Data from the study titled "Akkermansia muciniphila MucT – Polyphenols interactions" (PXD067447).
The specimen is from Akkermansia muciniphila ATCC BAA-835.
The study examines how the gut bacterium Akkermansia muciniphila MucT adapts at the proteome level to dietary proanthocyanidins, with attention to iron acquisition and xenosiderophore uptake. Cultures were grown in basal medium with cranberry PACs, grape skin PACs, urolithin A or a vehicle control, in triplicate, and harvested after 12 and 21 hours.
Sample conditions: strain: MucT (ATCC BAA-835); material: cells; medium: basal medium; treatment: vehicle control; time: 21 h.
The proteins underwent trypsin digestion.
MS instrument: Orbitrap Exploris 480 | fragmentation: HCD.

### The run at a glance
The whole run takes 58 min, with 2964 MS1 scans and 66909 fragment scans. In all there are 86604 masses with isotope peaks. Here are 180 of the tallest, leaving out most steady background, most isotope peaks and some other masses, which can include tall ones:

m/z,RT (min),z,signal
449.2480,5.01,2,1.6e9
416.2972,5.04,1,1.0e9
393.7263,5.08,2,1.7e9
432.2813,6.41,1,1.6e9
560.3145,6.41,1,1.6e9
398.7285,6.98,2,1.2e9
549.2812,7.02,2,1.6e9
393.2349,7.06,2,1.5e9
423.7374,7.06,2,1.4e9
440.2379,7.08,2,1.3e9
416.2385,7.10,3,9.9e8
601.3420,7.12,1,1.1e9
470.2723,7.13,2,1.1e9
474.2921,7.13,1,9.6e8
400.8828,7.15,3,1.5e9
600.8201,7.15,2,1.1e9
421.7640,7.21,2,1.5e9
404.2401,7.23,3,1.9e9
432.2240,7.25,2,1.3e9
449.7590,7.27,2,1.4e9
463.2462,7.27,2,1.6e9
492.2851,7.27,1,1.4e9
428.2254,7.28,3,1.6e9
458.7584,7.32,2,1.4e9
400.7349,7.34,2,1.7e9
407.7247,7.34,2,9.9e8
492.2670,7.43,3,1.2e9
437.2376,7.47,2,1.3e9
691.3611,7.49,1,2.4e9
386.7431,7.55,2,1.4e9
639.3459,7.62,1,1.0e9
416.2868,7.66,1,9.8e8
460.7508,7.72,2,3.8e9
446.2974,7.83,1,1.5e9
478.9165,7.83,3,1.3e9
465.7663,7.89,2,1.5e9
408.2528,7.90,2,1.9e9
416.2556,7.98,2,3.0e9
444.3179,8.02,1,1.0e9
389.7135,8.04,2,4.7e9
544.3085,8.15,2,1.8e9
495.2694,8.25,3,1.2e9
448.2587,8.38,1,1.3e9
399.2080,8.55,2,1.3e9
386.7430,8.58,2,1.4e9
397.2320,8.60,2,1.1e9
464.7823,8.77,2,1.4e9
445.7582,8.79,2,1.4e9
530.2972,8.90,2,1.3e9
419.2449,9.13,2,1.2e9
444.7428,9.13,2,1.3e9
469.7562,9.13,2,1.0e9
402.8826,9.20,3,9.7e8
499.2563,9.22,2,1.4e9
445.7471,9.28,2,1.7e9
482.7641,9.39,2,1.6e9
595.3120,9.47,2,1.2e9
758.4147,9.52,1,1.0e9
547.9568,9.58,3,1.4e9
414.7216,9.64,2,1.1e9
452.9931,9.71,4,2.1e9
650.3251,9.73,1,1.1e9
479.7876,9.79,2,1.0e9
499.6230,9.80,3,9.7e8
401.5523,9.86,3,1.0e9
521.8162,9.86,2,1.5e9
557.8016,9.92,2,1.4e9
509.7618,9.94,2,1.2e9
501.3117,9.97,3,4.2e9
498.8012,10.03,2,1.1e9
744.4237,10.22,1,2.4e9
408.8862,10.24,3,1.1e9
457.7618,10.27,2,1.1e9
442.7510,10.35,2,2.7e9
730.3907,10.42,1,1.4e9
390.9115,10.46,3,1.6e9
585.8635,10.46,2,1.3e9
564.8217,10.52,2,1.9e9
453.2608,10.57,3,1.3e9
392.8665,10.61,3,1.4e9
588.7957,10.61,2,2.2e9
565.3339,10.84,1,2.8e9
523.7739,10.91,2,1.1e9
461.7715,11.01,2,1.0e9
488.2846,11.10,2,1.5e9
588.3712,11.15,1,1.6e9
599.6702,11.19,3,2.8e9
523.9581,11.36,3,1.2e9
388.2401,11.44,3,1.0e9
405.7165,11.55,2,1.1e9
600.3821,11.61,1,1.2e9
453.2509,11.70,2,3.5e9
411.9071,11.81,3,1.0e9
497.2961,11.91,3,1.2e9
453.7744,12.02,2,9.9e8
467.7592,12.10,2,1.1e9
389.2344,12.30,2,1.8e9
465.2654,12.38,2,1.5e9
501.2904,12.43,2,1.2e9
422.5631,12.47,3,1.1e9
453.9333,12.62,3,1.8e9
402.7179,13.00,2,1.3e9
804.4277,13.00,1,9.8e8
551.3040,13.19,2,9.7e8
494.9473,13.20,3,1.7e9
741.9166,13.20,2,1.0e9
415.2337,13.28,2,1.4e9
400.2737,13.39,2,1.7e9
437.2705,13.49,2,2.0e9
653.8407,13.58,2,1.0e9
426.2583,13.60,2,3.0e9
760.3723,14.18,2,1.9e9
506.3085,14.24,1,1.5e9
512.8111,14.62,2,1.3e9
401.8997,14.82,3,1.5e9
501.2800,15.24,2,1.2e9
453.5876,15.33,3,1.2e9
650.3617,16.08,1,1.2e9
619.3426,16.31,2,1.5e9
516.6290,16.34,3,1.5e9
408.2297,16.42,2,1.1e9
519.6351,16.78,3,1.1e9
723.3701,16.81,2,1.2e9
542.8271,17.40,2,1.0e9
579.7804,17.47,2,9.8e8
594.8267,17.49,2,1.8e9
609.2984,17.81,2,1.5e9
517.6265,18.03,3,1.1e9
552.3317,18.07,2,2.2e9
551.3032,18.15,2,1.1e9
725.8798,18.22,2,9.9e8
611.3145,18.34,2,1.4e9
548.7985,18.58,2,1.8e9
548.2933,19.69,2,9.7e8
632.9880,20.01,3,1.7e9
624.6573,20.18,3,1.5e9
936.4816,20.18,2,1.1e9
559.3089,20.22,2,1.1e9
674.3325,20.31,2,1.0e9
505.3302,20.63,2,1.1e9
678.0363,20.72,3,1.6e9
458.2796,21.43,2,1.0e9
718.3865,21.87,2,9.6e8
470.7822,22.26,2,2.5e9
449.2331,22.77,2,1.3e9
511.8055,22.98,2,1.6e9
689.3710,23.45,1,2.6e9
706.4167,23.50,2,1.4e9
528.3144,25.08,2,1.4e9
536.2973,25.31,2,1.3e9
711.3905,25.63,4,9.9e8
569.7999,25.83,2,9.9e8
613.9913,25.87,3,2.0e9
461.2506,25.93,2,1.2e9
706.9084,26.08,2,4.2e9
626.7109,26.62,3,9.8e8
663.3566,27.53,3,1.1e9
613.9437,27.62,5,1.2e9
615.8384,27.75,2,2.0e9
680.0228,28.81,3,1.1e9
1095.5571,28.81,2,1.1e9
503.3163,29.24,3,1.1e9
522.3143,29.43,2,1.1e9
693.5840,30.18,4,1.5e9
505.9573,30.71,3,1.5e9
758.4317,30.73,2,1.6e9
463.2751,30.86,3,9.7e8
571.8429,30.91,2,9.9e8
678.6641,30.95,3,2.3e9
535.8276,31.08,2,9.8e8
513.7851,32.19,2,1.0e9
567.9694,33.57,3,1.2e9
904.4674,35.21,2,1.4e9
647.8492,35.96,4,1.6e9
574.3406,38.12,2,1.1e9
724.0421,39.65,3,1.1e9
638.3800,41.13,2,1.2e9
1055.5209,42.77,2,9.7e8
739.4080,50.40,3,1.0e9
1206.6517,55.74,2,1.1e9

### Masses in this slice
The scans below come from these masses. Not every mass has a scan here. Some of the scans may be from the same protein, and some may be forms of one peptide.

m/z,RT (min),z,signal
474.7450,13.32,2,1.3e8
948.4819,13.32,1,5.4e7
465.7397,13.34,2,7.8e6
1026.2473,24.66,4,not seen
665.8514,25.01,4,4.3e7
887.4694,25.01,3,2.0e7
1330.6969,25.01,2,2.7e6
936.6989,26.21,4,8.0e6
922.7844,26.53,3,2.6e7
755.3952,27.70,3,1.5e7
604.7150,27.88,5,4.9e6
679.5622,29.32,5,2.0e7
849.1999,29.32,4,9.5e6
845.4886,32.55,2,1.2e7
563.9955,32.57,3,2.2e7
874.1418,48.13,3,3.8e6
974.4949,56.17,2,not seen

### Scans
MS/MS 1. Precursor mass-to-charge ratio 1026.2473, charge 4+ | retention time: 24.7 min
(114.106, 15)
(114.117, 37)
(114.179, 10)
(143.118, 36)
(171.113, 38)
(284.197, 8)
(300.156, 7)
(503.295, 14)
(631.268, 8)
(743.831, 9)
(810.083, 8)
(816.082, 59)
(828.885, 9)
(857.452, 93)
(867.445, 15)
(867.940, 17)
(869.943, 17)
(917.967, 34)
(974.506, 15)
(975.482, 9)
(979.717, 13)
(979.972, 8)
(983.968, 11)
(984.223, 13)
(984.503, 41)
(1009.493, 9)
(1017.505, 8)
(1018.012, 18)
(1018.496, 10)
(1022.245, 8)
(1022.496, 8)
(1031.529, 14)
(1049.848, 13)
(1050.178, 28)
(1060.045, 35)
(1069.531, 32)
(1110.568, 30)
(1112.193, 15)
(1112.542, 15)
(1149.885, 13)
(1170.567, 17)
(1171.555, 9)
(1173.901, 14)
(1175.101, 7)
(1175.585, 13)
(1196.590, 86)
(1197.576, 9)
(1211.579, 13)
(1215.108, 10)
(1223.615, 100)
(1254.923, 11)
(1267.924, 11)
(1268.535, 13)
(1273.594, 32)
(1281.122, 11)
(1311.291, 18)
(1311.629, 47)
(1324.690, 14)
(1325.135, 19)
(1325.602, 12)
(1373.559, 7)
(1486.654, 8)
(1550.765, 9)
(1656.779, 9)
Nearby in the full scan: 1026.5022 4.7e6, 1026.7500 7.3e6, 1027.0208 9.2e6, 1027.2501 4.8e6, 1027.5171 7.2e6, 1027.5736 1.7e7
Proposed sequence: AVLGENANWAGKNESDPETGNLTGSLEGRDTEVQGKTTR (confidence 0.90)
Source protein: Sialate O-acetylesterase domain-containing protein (Amuc_0837, B2UQD5)
Matched peaks: 867.445: y_16++ | 917.967: y_17++ | 974.506: y_18++ | 1031.529: y_19++ | 1060.045: y_20++ | 1110.568: y_21++ | 1175.101: y_22++ | 1223.615: y_23++ | 816.082: y_23+++ | 1281.122: y_24++ | 1049.848: y_30+++ | 1149.885: y_32+++ | 1211.579: y_34+++ | 1273.594: y_36+++ | 1311.291: y_37+++ | 171.113: b_2 | 284.197: b_3 | 1656.779: b_16 | 828.885: b_16++ | 1215.108: y_23-NH3++ | 143.118: a_2 | 300.156: internal LGE | 867.940: y_16++ iso1 | 1050.178: y_30+++ iso1 | 1311.629: y_37+++ iso1
Likely interfering peptide: FREVLPDPDTPAPDQVTR (2+, m/z 1027.02): 503.295: y_4 | 857.452: b_7 | 1069.531: b_9 | 1196.590: y_11

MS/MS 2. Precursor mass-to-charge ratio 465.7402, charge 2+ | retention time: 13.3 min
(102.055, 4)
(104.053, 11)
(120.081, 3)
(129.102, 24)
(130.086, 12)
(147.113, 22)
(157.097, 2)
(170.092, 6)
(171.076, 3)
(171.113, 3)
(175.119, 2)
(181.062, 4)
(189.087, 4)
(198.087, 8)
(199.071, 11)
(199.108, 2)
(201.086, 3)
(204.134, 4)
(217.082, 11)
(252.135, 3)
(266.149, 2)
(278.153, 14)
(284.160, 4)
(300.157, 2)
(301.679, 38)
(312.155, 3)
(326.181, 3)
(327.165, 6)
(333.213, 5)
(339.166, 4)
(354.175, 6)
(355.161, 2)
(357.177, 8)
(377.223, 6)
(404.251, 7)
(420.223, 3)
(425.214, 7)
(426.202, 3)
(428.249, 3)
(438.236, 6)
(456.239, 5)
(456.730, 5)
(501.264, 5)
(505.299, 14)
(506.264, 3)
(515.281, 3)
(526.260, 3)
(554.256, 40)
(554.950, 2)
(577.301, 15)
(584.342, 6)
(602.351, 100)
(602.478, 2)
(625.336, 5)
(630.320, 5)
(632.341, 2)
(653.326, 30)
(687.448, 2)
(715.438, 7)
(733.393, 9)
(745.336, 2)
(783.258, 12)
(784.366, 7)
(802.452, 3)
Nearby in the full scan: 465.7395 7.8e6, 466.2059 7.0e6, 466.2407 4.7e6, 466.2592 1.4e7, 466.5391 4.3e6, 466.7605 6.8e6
Proposed sequence: QS[Dehydrated]GVAEVMK (confidence 0.85)
Source protein: starch synthase (Amuc_1869, B2UN72)
Matched peaks: 147.113: y_1 | 278.153: y_2 | 377.223: y_3 | 506.264: y_4 | 577.301: y_5 | 733.393: y_7 | 198.087: b_2 | 354.175: b_4 | 425.214: b_5 | 554.256: b_6 | 653.326: b_7 | 784.366: b_8 | 129.102: y_1-H2O | 130.086: y_1-NH3 | 181.062: b_2-NH3 | 170.092: a_2 | 326.181: a_4 | 526.260: a_6 | 456.730: parent-H2O++ | 300.157: internal VAE | 357.177: internal GVAE | 102.055: imm(E) | 104.053: imm(M)

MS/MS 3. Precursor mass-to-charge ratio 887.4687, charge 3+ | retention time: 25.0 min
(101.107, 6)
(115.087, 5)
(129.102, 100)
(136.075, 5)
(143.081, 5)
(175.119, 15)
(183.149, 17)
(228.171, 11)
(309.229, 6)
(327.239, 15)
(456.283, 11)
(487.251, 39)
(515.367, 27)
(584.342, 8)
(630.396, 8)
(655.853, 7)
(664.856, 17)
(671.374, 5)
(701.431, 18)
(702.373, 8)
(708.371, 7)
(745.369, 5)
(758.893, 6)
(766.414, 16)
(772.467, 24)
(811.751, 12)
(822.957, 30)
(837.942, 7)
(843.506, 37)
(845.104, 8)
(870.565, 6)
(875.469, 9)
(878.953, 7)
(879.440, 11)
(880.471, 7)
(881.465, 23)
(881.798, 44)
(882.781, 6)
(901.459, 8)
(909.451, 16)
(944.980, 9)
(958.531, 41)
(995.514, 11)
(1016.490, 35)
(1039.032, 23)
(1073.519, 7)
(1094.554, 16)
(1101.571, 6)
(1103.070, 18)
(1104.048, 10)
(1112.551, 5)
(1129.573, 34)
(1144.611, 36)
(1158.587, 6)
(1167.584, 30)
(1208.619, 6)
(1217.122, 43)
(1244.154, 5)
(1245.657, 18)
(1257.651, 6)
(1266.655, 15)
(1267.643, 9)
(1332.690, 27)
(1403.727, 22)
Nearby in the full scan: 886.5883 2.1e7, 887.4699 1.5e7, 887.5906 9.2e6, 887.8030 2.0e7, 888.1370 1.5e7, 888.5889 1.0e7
Proposed sequence: KVVEQSTEDIKASTWDAAADKVIR (confidence 0.99)
Source protein: starch synthase (Amuc_1869, B2UN72)
Matched peaks: 175.119: y_1 | 515.367: y_4 | 630.396: y_5 | 701.431: y_6 | 772.467: y_7 | 843.506: y_8 | 958.531: y_9 | 1144.611: y_10 | 1245.657: y_11 | 1332.690: y_12 | 1403.727: y_13 | 702.373: y_13++ | 766.414: y_14++ | 822.957: y_15++ | 880.471: y_16++ | 995.514: y_18++ | 1039.032: y_19++ | 1103.070: y_20++ | 1167.584: y_21++ | 1217.122: y_22++ | 811.751: y_22+++ | 1266.655: y_23++ | 228.171: b_2 | 327.239: b_3 | 456.283: b_4 | 584.342: b_5 | 671.374: b_6 | 901.459: b_8 | 1016.490: b_9 | 1129.573: b_10 | 664.856: b_12++ | 708.371: b_13++ | 758.893: b_14++ | 909.451: b_16++ | 1073.519: b_20++ | 1094.554: y_20-NH3++ | 1158.587: y_21-H2O++ | 309.229: b_3-H2O | 1112.551: b_10-NH3 | 655.853: b_12-H2O++ | 101.107: a_1 | 881.465: parent-H2O+++ | 881.798: parent-NH3+++ | 115.087: internal AA-CO | 143.081: internal AA

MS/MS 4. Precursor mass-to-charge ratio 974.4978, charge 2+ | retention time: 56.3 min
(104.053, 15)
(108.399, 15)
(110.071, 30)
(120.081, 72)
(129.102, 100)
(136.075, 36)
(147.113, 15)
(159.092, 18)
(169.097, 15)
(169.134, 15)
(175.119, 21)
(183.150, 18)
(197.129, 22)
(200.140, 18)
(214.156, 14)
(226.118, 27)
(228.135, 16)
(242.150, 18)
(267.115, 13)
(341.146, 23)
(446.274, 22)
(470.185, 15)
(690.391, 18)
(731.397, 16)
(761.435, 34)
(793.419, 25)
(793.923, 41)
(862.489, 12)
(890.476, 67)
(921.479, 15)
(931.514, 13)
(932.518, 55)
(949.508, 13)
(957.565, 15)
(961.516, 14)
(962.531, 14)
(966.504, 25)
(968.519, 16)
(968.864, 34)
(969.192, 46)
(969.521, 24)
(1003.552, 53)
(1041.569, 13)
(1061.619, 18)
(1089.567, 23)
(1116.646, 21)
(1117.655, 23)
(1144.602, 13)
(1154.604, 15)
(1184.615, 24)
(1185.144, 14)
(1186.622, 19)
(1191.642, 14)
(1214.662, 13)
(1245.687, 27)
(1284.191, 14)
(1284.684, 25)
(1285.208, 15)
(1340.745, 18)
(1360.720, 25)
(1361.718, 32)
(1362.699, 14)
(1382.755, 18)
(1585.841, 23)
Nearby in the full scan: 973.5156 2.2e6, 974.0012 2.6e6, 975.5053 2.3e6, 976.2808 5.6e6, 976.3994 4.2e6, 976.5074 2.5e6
Proposed sequence: FTNPQDELIEAMISLAR (confidence 0.99)
Source protein: TPM domain-containing protein (Amuc_1023, B2UQW4)
Matched peaks: 175.119: y_1 | 446.274: y_4 | 690.391: y_6 | 761.435: y_7 | 890.476: y_8 | 1003.552: y_9 | 1116.646: y_10 | 1245.687: y_11 | 1360.720: y_12 | 1585.841: y_14 | 793.419: y_14++ | 341.146: internal PQD | 470.185: internal PQDE | 104.053: imm(M) | 120.081: imm(F) | 793.923: y_14++ iso1 | 1117.655: y_10 iso1 | 1361.718: y_12 iso1

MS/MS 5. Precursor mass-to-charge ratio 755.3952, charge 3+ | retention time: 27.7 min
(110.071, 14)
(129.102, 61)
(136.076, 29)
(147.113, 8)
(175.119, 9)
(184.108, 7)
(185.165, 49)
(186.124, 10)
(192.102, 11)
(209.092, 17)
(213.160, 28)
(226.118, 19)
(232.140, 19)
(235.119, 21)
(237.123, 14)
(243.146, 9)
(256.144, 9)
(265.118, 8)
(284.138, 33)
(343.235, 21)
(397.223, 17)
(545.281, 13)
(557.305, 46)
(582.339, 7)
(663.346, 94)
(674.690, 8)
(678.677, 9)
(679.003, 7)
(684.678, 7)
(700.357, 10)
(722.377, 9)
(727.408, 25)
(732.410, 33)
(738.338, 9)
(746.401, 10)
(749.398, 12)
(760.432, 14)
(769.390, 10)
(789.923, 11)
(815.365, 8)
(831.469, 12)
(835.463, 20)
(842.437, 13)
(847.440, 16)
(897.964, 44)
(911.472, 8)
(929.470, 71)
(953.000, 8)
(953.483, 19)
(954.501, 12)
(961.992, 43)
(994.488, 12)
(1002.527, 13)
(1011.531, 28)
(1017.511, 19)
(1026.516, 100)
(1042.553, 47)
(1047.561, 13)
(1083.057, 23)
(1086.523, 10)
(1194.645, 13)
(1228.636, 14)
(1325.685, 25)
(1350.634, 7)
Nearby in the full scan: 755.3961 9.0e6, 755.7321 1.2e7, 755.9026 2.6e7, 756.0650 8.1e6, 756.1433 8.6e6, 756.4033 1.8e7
Proposed sequence: VLEQTDDVRFVMAGTGEKLR (confidence 0.99)
Source protein: starch synthase (Amuc_1869, B2UN72)
Matched peaks: 175.119: y_1 | 760.432: y_7 | 831.469: y_8 | 732.410: y_13++ | 789.923: y_14++ | 847.440: y_15++ | 897.964: y_16++ | 961.992: y_17++ | 1026.516: y_18++ | 684.678: y_18+++ | 1083.057: y_19++ | 722.377: y_19+++ | 213.160: b_2 | 953.483: y_17-NH3++ | 1017.511: y_18-H2O++ | 185.165: a_2 | 749.398: parent-H2O+++
Likely interfering peptide: GKPWISDGIPIDGR (2+, m/z 755.91): 186.124: b_2 | 232.140: y_2 | 557.305: y_5 | 582.339: b_5 | 727.408: y_7 | 842.437: y_8 | 929.470: y_9 | 954.501: b_9 | 1042.553: y_10 | 1228.636: y_11 | 1325.685: y_12

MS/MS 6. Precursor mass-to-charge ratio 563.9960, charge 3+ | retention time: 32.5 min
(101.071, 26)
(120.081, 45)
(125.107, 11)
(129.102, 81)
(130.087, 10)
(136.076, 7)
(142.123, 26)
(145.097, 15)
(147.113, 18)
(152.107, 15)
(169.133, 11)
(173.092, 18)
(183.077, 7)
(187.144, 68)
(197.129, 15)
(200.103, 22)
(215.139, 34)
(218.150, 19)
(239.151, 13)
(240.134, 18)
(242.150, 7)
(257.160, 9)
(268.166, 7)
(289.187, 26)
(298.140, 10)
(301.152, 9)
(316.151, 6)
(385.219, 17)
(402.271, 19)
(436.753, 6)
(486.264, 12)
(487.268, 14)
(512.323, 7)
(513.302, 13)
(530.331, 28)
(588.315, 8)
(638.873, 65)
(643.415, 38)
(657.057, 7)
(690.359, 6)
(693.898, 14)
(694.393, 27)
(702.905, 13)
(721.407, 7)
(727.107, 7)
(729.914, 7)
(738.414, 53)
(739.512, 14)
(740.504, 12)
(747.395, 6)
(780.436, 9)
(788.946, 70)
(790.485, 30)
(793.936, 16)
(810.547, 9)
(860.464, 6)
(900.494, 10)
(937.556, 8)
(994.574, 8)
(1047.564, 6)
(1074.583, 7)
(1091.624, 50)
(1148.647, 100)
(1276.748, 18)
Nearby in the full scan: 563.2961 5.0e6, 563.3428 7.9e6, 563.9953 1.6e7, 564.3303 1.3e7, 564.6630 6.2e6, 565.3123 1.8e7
Proposed sequence: LTAQKGPGFFLQIAAK (confidence 0.99)
Source protein: starch synthase (Amuc_1869, B2UN72)
Matched peaks: 147.113: y_1 | 218.150: y_2 | 289.187: y_3 | 145.097: y_3++ | 402.271: y_4 | 530.331: y_5 | 643.415: y_6 | 790.485: y_7 | 937.556: y_8 | 994.574: y_9 | 1091.624: y_10 | 1148.647: y_11 | 1276.748: y_12 | 638.873: y_12++ | 702.905: y_13++ | 788.946: y_15++ | 215.139: b_2 | 900.494: b_9 | 1047.564: b_10 | 129.102: y_1-H2O | 130.087: y_1-NH3 | 513.302: y_5-NH3 | 694.393: y_13-NH3++ | 729.914: y_14-NH3++ | 780.436: y_15-NH3++ | 197.129: b_2-H2O | 268.166: b_3-H2O | 187.144: a_2 | 173.092: internal TA | 200.103: internal AQ | 242.150: internal LQ | 257.160: internal QK | 301.152: internal TAQ | 385.219: internal AQKG | 690.359: internal PGFFLQ | 101.071: imm(Q) | 120.081: imm(F)

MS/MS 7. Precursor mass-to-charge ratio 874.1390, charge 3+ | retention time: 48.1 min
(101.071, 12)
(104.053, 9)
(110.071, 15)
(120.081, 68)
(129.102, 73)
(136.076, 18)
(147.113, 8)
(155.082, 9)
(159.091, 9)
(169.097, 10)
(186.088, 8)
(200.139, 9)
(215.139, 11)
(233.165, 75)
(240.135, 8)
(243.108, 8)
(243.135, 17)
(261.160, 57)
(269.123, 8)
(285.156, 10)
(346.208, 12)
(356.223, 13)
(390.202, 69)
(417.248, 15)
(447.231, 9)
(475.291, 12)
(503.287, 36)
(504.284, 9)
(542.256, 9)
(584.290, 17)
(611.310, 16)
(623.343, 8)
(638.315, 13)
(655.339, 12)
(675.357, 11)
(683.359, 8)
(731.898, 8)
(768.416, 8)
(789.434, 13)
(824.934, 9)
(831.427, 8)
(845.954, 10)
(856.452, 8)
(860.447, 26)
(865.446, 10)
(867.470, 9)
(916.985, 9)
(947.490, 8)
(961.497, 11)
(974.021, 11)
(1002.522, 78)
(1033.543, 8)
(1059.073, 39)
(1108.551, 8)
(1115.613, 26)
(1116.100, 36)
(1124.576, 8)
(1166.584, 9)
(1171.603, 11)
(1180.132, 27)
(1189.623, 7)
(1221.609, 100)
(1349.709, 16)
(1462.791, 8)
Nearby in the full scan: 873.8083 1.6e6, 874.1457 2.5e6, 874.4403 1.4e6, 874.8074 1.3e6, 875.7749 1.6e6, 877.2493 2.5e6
Proposed sequence: FLELLGNLAADLKPYGDTSALAAQK as its M+1 isotope (confidence 0.99)
Source protein: Sialate O-acetylesterase domain-containing protein (Amuc_0837, B2UQD5)
Matched peaks: 147.113: y_1 | 346.208: y_3 | 417.248: y_4 | 961.497: y_10 | 1124.576: y_11 | 1221.609: y_12 | 611.310: y_12++ | 1349.709: y_13 | 675.357: y_13++ | 1462.791: y_14 | 731.898: y_14++ | 824.934: y_16++ | 860.447: y_17++ | 916.985: y_18++ | 974.021: y_19++ | 1002.522: y_20++ | 1059.073: y_21++ | 1115.613: y_22++ | 1180.132: y_23++ | 261.160: b_2 | 390.202: b_3 | 503.287: b_4 | 129.102: y_1-H2O | 1171.603: y_23-NH3++ | 233.165: a_2 | 475.291: a_4 | 215.139: internal LE-CO | 243.135: internal LE | 285.156: internal LGN | 101.071: imm(Q) | 120.081: imm(F) | 136.076: imm(Y)

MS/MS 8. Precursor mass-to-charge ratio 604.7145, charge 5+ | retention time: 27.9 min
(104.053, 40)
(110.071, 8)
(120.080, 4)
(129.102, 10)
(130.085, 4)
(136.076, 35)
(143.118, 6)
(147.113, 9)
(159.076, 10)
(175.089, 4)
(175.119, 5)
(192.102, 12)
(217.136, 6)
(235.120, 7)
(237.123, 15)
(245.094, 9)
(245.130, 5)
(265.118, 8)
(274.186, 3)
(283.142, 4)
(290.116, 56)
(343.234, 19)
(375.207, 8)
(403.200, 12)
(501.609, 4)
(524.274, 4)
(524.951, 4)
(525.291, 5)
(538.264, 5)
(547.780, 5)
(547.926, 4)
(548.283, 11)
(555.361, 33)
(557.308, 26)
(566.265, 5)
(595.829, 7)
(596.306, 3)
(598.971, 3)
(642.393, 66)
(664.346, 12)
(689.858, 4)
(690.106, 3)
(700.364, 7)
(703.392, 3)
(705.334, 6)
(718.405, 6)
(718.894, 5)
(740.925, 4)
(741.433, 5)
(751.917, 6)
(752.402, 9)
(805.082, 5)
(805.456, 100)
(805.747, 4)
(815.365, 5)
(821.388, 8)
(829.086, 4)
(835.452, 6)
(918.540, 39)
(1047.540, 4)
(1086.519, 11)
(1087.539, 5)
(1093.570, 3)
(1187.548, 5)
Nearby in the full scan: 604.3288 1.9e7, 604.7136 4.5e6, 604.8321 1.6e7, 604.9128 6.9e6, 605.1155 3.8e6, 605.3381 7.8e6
Proposed sequence: YTGTIASGHYAIDPHKIFPIHNGADPVK (confidence 0.90)
Source protein: starch synthase (Amuc_1869, B2UN72)
Matched peaks: 147.113: y_1 | 343.234: y_3 | 700.364: y_7 | 1047.540: y_10 | 524.274: y_10++ | 718.405: y_13++ | 524.951: y_14+++ | 835.452: y_15++ | 557.308: y_15+++ | 805.082: y_22+++ | 265.118: b_2 | 129.102: y_1-H2O | 130.085: y_1-NH3 | 237.123: a_2 | 110.071: imm(H) | 120.080: imm(F) | 136.076: imm(Y)
Likely interfering peptide: TGMLYSPAIVR (2+, m/z 604.33): 159.076: b_2 | 175.119: y_1 | 274.186: y_2 | 290.116: b_3 | 403.200: b_4 | 555.361: y_5 | 566.265: b_5 | 642.393: y_6 | 805.456: y_7 | 821.388: b_8 | 918.540: y_8

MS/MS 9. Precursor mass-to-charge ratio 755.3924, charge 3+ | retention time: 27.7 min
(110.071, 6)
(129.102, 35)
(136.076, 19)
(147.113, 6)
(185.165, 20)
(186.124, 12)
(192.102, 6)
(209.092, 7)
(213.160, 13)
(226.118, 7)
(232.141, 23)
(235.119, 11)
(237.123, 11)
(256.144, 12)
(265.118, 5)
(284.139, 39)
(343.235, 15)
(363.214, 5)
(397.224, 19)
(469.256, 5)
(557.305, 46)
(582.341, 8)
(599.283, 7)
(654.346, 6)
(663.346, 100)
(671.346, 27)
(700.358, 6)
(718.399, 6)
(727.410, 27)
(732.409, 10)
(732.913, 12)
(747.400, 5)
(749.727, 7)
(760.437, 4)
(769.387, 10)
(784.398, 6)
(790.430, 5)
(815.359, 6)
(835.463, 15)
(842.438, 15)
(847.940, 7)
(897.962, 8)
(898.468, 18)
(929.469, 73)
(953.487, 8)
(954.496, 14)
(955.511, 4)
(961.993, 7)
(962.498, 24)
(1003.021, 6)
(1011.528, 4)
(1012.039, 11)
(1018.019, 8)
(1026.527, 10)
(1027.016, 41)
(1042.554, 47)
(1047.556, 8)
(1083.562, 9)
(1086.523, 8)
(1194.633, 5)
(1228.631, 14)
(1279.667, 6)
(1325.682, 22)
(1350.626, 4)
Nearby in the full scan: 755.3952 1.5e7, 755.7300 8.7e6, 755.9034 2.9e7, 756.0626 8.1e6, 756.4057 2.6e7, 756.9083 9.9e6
Same precursor as scan 5 and at about the same time. The peaks in common include scan 5's b_2, y_7, y_13++, y_16++, y_17++ and y_18++.
Proposed sequence: VLEQTDDVRFVMAGTGEKLR (confidence 0.90)
Source protein: starch synthase (Amuc_1869, B2UN72)
Matched peaks: 760.437: y_7 | 962.498: y_9 | 732.409: y_13++ | 897.962: y_16++ | 961.993: y_17++ | 1026.527: y_18++ | 213.160: b_2 | 953.487: y_17-NH3++ | 1018.019: y_18-NH3++ | 185.165: a_2 | 749.727: parent-NH3+++ | 732.913: y_13++ iso1
Likely interfering peptide: GKPWISDGIPIDGR (2+, m/z 755.91): 186.124: b_2 | 232.141: y_2 | 469.256: b_4 | 557.305: y_5 | 582.341: b_5 | 727.410: y_7 | 784.398: b_7 | 842.438: y_8 | 929.469: y_9 | 1042.554: y_10 | 1228.631: y_11 | 1279.667: b_12 | 1325.682: y_12

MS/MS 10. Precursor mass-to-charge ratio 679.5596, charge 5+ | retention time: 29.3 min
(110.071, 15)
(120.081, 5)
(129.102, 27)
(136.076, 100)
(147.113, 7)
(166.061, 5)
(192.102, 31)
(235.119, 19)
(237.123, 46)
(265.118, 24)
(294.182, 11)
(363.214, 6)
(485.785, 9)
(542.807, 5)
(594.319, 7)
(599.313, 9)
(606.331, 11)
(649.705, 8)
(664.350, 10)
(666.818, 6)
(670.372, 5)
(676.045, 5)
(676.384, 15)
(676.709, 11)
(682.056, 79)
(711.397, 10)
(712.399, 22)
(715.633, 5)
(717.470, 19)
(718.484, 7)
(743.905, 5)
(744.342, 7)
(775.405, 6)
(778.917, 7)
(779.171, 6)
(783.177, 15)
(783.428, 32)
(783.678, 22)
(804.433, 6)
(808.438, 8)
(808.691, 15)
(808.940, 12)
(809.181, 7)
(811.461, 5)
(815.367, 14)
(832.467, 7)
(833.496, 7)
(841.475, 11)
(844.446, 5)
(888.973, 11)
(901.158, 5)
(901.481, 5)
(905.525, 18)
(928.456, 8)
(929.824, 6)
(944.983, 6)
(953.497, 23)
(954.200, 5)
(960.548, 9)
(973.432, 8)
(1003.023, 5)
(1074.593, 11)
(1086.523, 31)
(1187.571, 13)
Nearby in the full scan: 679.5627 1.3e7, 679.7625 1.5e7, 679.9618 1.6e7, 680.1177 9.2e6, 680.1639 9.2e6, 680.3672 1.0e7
Against scan 8, the neutral mass is about 374.23 Da heavier. Shared peaks include scan 8's b_2 and y_1. Moved by the same mass, divided by the ion's charge: scan 8's y_3 to 717.470 (y_6 here), y_7 to 1074.593 (y_10 here), y_10++ to 711.397 (y_13++ here), y_13++ to 905.525 (y_16++ here), y_14+++ to 649.705 (y_17+++ here).
Proposed sequence: YTGTIASGHYAIDPHKIFPIHNGADPVKVFK (confidence 0.90)
Source protein: starch synthase (Amuc_1869, B2UN72)
Matched peaks: 147.113: y_1 | 294.182: y_2 | 717.470: y_6 | 960.548: y_9 | 1074.593: y_10 | 606.331: y_11++ | 711.397: y_13++ | 841.475: y_15++ | 905.525: y_16++ | 649.705: y_17+++ | 682.056: y_18+++ | 929.824: y_25+++ | 953.497: y_26+++ | 265.118: b_2 | 129.102: y_1-H2O | 832.467: y_15-H2O++ | 666.818: b_13-H2O++ | 237.123: a_2 | 235.119: internal PH | 363.214: internal PHK | 110.071: imm(H) | 120.081: imm(F) | 136.076: imm(Y)

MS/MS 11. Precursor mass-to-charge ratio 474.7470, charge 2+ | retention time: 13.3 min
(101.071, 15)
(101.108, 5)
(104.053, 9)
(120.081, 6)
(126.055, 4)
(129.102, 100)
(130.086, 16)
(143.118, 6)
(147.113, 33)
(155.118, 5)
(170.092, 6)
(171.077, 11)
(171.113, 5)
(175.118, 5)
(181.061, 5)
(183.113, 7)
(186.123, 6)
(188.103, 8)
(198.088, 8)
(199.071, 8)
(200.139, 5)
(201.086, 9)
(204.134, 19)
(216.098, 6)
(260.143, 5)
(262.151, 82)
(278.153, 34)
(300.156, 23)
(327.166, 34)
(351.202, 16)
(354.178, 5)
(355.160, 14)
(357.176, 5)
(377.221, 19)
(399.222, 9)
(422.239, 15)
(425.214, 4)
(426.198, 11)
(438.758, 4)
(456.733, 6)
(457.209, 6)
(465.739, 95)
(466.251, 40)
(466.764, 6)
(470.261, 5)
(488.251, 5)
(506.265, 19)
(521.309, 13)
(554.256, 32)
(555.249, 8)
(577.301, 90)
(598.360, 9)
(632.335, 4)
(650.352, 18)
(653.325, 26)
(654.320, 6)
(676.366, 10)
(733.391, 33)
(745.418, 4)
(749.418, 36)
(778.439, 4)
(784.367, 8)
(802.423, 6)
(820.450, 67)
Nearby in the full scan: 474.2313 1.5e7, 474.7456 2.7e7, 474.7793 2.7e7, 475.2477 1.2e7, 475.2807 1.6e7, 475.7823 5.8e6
Against scan 2, the neutral mass is about 18.01 Da heavier. The peaks in common include scan 2's y_1, y_2, y_3, y_4, y_5 and y_7. Shifted by that mass: scan 2's b_2 to 216.098.
Proposed sequence: QSGVAEVMK (confidence 0.99)
Source protein: starch synthase (Amuc_1869, B2UN72)
Matched peaks: 147.113: y_1 | 278.153: y_2 | 377.221: y_3 | 506.265: y_4 | 577.301: y_5 | 676.366: y_6 | 733.391: y_7 | 216.098: b_2 | 129.102: y_1-H2O | 130.086: y_1-NH3 | 260.143: y_2-H2O | 488.251: y_4-H2O | 198.088: b_2-H2O | 199.071: b_2-NH3 | 354.178: b_4-H2O | 355.160: b_4-NH3 | 425.214: b_5-H2O | 426.198: b_5-NH3 | 554.256: b_6-H2O | 653.325: b_7-H2O | 784.367: b_8-H2O | 101.071: a_1 | 188.103: a_2 | 465.739: parent-H2O++ | 143.118: internal VA-CO | 171.113: internal VA | 201.086: internal AE | 300.156: internal VAE | 357.176: internal GVAE | 399.222: internal VAEV | 101.108: imm(K) | 104.053: imm(M)

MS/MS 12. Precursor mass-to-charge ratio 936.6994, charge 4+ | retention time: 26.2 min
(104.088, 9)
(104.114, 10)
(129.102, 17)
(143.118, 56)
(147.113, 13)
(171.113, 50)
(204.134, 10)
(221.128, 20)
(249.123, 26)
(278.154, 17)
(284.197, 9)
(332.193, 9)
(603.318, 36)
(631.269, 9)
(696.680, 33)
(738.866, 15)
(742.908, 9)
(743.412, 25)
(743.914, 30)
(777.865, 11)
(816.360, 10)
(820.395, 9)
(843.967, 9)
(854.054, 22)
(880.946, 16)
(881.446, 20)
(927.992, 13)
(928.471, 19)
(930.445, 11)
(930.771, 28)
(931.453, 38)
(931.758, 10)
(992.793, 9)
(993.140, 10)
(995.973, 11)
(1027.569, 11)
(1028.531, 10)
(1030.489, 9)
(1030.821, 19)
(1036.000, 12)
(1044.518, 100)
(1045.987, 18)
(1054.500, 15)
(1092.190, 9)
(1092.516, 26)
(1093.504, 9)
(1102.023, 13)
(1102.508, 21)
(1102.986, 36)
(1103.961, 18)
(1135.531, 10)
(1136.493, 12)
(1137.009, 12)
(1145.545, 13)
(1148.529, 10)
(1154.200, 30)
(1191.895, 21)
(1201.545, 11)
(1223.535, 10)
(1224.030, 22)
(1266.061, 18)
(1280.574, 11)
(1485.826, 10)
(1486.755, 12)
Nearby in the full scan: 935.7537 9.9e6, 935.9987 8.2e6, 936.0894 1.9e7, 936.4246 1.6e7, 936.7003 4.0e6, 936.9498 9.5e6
Against scan 1, this peptide measures about 358.19 Da lighter. Recurring here: that scan's b_2 and b_3. Moved by the same mass, divided by the ion's charge: that scan's y_17++ to 738.866 (y_14++ here), y_20++ to 880.946 (y_17++ here), y_23++ to 1044.518 (y_20++ here), y_23+++ to 696.680 (y_20+++ here), y_24++ to 1102.023 (y_21++ here).
Proposed sequence: AVLGENANWAGKNESDPETGNLTGSLEGRDTEVQGK (confidence 0.90)
Source protein: Sialate O-acetylesterase domain-containing protein (Amuc_0837, B2UQD5)
Matched peaks: 147.113: y_1 | 204.134: y_2 | 332.193: y_3 | 738.866: y_14++ | 880.946: y_17++ | 1044.518: y_20++ | 696.680: y_20+++ | 1102.023: y_21++ | 1145.545: y_22++ | 930.445: y_27+++ | 1030.489: y_29+++ | 1092.190: y_31+++ | 1154.200: y_33+++ | 1191.895: y_34+++ | 171.113: b_2 | 284.197: b_3 | 129.102: y_1-H2O | 1036.000: y_20-NH3++ | 1093.504: y_21-NH3++ | 1201.545: y_23-NH3++ | 143.118: a_2 | 881.446: y_17++ iso1 | 930.771: y_27+++ iso1 | 1030.821: y_29+++ iso1 | 1092.516: y_31+++ iso1

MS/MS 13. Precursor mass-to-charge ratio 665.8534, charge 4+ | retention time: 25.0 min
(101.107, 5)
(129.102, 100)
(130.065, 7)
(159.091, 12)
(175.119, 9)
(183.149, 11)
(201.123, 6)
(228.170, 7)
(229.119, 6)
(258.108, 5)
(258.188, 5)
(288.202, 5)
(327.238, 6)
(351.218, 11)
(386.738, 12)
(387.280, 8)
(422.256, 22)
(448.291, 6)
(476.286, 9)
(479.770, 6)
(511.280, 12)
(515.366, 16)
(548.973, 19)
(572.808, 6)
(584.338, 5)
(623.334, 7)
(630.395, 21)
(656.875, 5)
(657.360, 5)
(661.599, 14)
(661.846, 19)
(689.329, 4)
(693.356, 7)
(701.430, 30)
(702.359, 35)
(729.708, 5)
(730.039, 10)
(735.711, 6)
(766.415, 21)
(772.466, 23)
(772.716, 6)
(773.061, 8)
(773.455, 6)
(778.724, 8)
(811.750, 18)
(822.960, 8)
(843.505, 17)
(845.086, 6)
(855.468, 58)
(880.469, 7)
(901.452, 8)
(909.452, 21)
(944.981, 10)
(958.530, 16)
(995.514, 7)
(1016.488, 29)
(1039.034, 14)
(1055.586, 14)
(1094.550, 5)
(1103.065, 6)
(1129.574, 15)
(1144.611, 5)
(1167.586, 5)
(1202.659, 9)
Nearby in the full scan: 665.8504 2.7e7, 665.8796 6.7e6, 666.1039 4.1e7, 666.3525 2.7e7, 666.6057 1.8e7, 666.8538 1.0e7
The same neutral mass as scan 3, in a different charge state and at about the same time. Recurring here: scan 3's y_14++, y_15++, y_16++, y_18++, y_19++, y_20++, y_21++ and y_22+++.
Proposed sequence: KVVEQSTEDIKASTWDAAADKVIR (confidence 0.99)
Source protein: starch synthase (Amuc_1869, B2UN72)
Matched peaks: 175.119: y_1 | 288.202: y_2 | 515.366: y_4 | 258.188: y_4++ | 630.395: y_5 | 701.430: y_6 | 351.218: y_6++ | 772.466: y_7 | 386.738: y_7++ | 843.505: y_8 | 422.256: y_8++ | 958.530: y_9 | 479.770: y_9++ | 1144.611: y_10 | 572.808: y_10++ | 623.334: y_11++ | 702.359: y_13++ | 766.415: y_14++ | 511.280: y_14+++ | 822.960: y_15++ | 548.973: y_15+++ | 880.469: y_16++ | 995.514: y_18++ | 1039.034: y_19++ | 1103.065: y_20++ | 735.711: y_20+++ | 1167.586: y_21++ | 778.724: y_21+++ | 811.750: y_22+++ | 228.170: b_2 | 327.238: b_3 | 584.338: b_5 | 901.452: b_8 | 1016.488: b_9 | 1129.574: b_10 | 909.452: b_16++ | 693.356: y_13-H2O++ | 1094.550: y_20-NH3++ | 101.107: a_1 | 661.599: parent-NH3++++ | 201.123: internal VE-CO | 229.119: internal VE | 258.108: internal EQ | 159.091: imm(W) | 661.846: parent-NH3++++ iso1

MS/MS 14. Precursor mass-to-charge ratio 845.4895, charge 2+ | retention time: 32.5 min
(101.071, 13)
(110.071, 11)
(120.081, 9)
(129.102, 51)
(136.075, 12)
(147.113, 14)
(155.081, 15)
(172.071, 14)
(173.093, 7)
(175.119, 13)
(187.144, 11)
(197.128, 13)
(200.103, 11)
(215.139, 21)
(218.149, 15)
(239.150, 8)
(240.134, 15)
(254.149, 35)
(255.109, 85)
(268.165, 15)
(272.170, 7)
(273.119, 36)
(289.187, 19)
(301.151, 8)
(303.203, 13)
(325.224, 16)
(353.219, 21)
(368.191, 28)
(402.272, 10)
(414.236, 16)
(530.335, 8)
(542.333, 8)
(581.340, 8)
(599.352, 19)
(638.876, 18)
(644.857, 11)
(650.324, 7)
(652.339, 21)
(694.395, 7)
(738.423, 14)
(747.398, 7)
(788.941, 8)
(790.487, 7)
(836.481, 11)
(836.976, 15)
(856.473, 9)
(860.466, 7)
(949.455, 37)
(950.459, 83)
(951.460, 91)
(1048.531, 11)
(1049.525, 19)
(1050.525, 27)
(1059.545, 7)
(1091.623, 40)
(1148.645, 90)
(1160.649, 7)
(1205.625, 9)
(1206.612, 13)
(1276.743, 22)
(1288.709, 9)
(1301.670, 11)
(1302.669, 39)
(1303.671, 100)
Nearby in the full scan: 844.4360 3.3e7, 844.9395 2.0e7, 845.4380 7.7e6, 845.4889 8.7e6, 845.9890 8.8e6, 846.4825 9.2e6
The same neutral mass as scan 6, at another charge and at about the same time. Recurring here: scan 6's y_4, y_5, y_7, y_10, y_11, y_12, y_12++ and y_15++.
Proposed sequence: LTAQKGPGFFLQIAAK (confidence 0.99)
Source protein: starch synthase (Amuc_1869, B2UN72)
Matched peaks: 147.113: y_1 | 218.149: y_2 | 289.187: y_3 | 402.272: y_4 | 530.335: y_5 | 790.487: y_7 | 1091.623: y_10 | 1148.645: y_11 | 1276.743: y_12 | 638.876: y_12++ | 738.423: y_14++ | 788.941: y_15++ | 215.139: b_2 | 414.236: b_4 | 542.333: b_5 | 599.352: b_6 | 1160.649: b_11 | 1288.709: b_12 | 644.857: b_12++ | 129.102: y_1-H2O | 694.395: y_13-NH3++ | 197.128: b_2-H2O | 268.165: b_3-H2O | 581.340: b_6-H2O | 187.144: a_2 | 836.481: parent-H2O++ | 836.976: parent-NH3++ | 301.151: internal TAQ | 101.071: imm(Q) | 120.081: imm(F)

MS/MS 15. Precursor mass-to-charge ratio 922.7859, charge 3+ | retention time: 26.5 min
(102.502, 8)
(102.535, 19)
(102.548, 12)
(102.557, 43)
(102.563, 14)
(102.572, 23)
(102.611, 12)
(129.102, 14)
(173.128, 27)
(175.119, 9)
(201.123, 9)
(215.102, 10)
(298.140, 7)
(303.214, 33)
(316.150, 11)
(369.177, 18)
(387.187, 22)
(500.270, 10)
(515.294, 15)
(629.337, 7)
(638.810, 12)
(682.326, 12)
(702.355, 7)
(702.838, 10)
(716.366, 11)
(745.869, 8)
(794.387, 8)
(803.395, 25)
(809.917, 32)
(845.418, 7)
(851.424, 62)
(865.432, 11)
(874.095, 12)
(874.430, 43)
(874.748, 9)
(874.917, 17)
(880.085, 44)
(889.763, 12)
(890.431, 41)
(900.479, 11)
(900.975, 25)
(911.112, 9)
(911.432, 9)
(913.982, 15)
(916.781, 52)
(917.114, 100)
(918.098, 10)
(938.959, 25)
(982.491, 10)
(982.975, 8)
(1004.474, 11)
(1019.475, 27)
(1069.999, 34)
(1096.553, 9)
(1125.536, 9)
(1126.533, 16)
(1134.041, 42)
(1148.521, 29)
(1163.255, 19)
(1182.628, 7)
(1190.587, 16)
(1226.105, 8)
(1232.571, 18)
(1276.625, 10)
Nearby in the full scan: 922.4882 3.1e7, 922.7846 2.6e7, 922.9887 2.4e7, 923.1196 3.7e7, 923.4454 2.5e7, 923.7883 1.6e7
Proposed sequence: no confident match

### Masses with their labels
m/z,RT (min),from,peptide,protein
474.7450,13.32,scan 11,QSGVAEVMK,starch synthase (B2UN72)
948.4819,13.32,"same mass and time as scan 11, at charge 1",QSGVAEVMK,starch synthase (B2UN72)
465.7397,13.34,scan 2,QS[Dehydrated]GVAEVMK,starch synthase (B2UN72)
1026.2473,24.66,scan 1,AVLGENANWAGKNESDPETGNLTGSLEGRDTEVQGKTTR,Sialate O-acetylesterase domain-containing protein (B2UQD5)
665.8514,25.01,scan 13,KVVEQSTEDIKASTWDAAADKVIR,starch synthase (B2UN72)
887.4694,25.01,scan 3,KVVEQSTEDIKASTWDAAADKVIR,starch synthase (B2UN72)
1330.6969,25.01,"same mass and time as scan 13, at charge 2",KVVEQSTEDIKASTWDAAADKVIR,starch synthase (B2UN72)
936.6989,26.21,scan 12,AVLGENANWAGKNESDPETGNLTGSLEGRDTEVQGK,Sialate O-acetylesterase domain-containing protein (B2UQD5)
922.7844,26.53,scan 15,unknown,-
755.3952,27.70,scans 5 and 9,VLEQTDDVRFVMAGTGEKLR,starch synthase (B2UN72)
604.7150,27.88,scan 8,YTGTIASGHYAIDPHKIFPIHNGADPVK,starch synthase (B2UN72)
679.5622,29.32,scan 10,YTGTIASGHYAIDPHKIFPIHNGADPVKVFK,starch synthase (B2UN72)
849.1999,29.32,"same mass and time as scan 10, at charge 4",YTGTIASGHYAIDPHKIFPIHNGADPVKVFK,starch synthase (B2UN72)
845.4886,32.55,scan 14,LTAQKGPGFFLQIAAK,starch synthase (B2UN72)
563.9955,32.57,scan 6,LTAQKGPGFFLQIAAK,starch synthase (B2UN72)
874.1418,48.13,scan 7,FLELLGNLAADLKPYGDTSALAAQK as its M+1 isotope,Sialate O-acetylesterase domain-containing protein (B2UQD5)
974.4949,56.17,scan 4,FTNPQDELIEAMISLAR,TPM domain-containing protein (B2UQW4)

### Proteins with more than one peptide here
- Scans 1, 7 and 12: 3 peptides of Sialate O-acetylesterase domain-containing protein (Amuc_0837, B2UQD5). These scans cover residues 182-245 of its 518 residues.
- Scans 2, 3, 5, 6, 8, 9, 10, 11, 13 and 14: 6 peptides of starch synthase (Amuc_1869, B2UN72). These scans cover residues 219-249, 265-300, 364-372 and 401-424 of its 432 residues.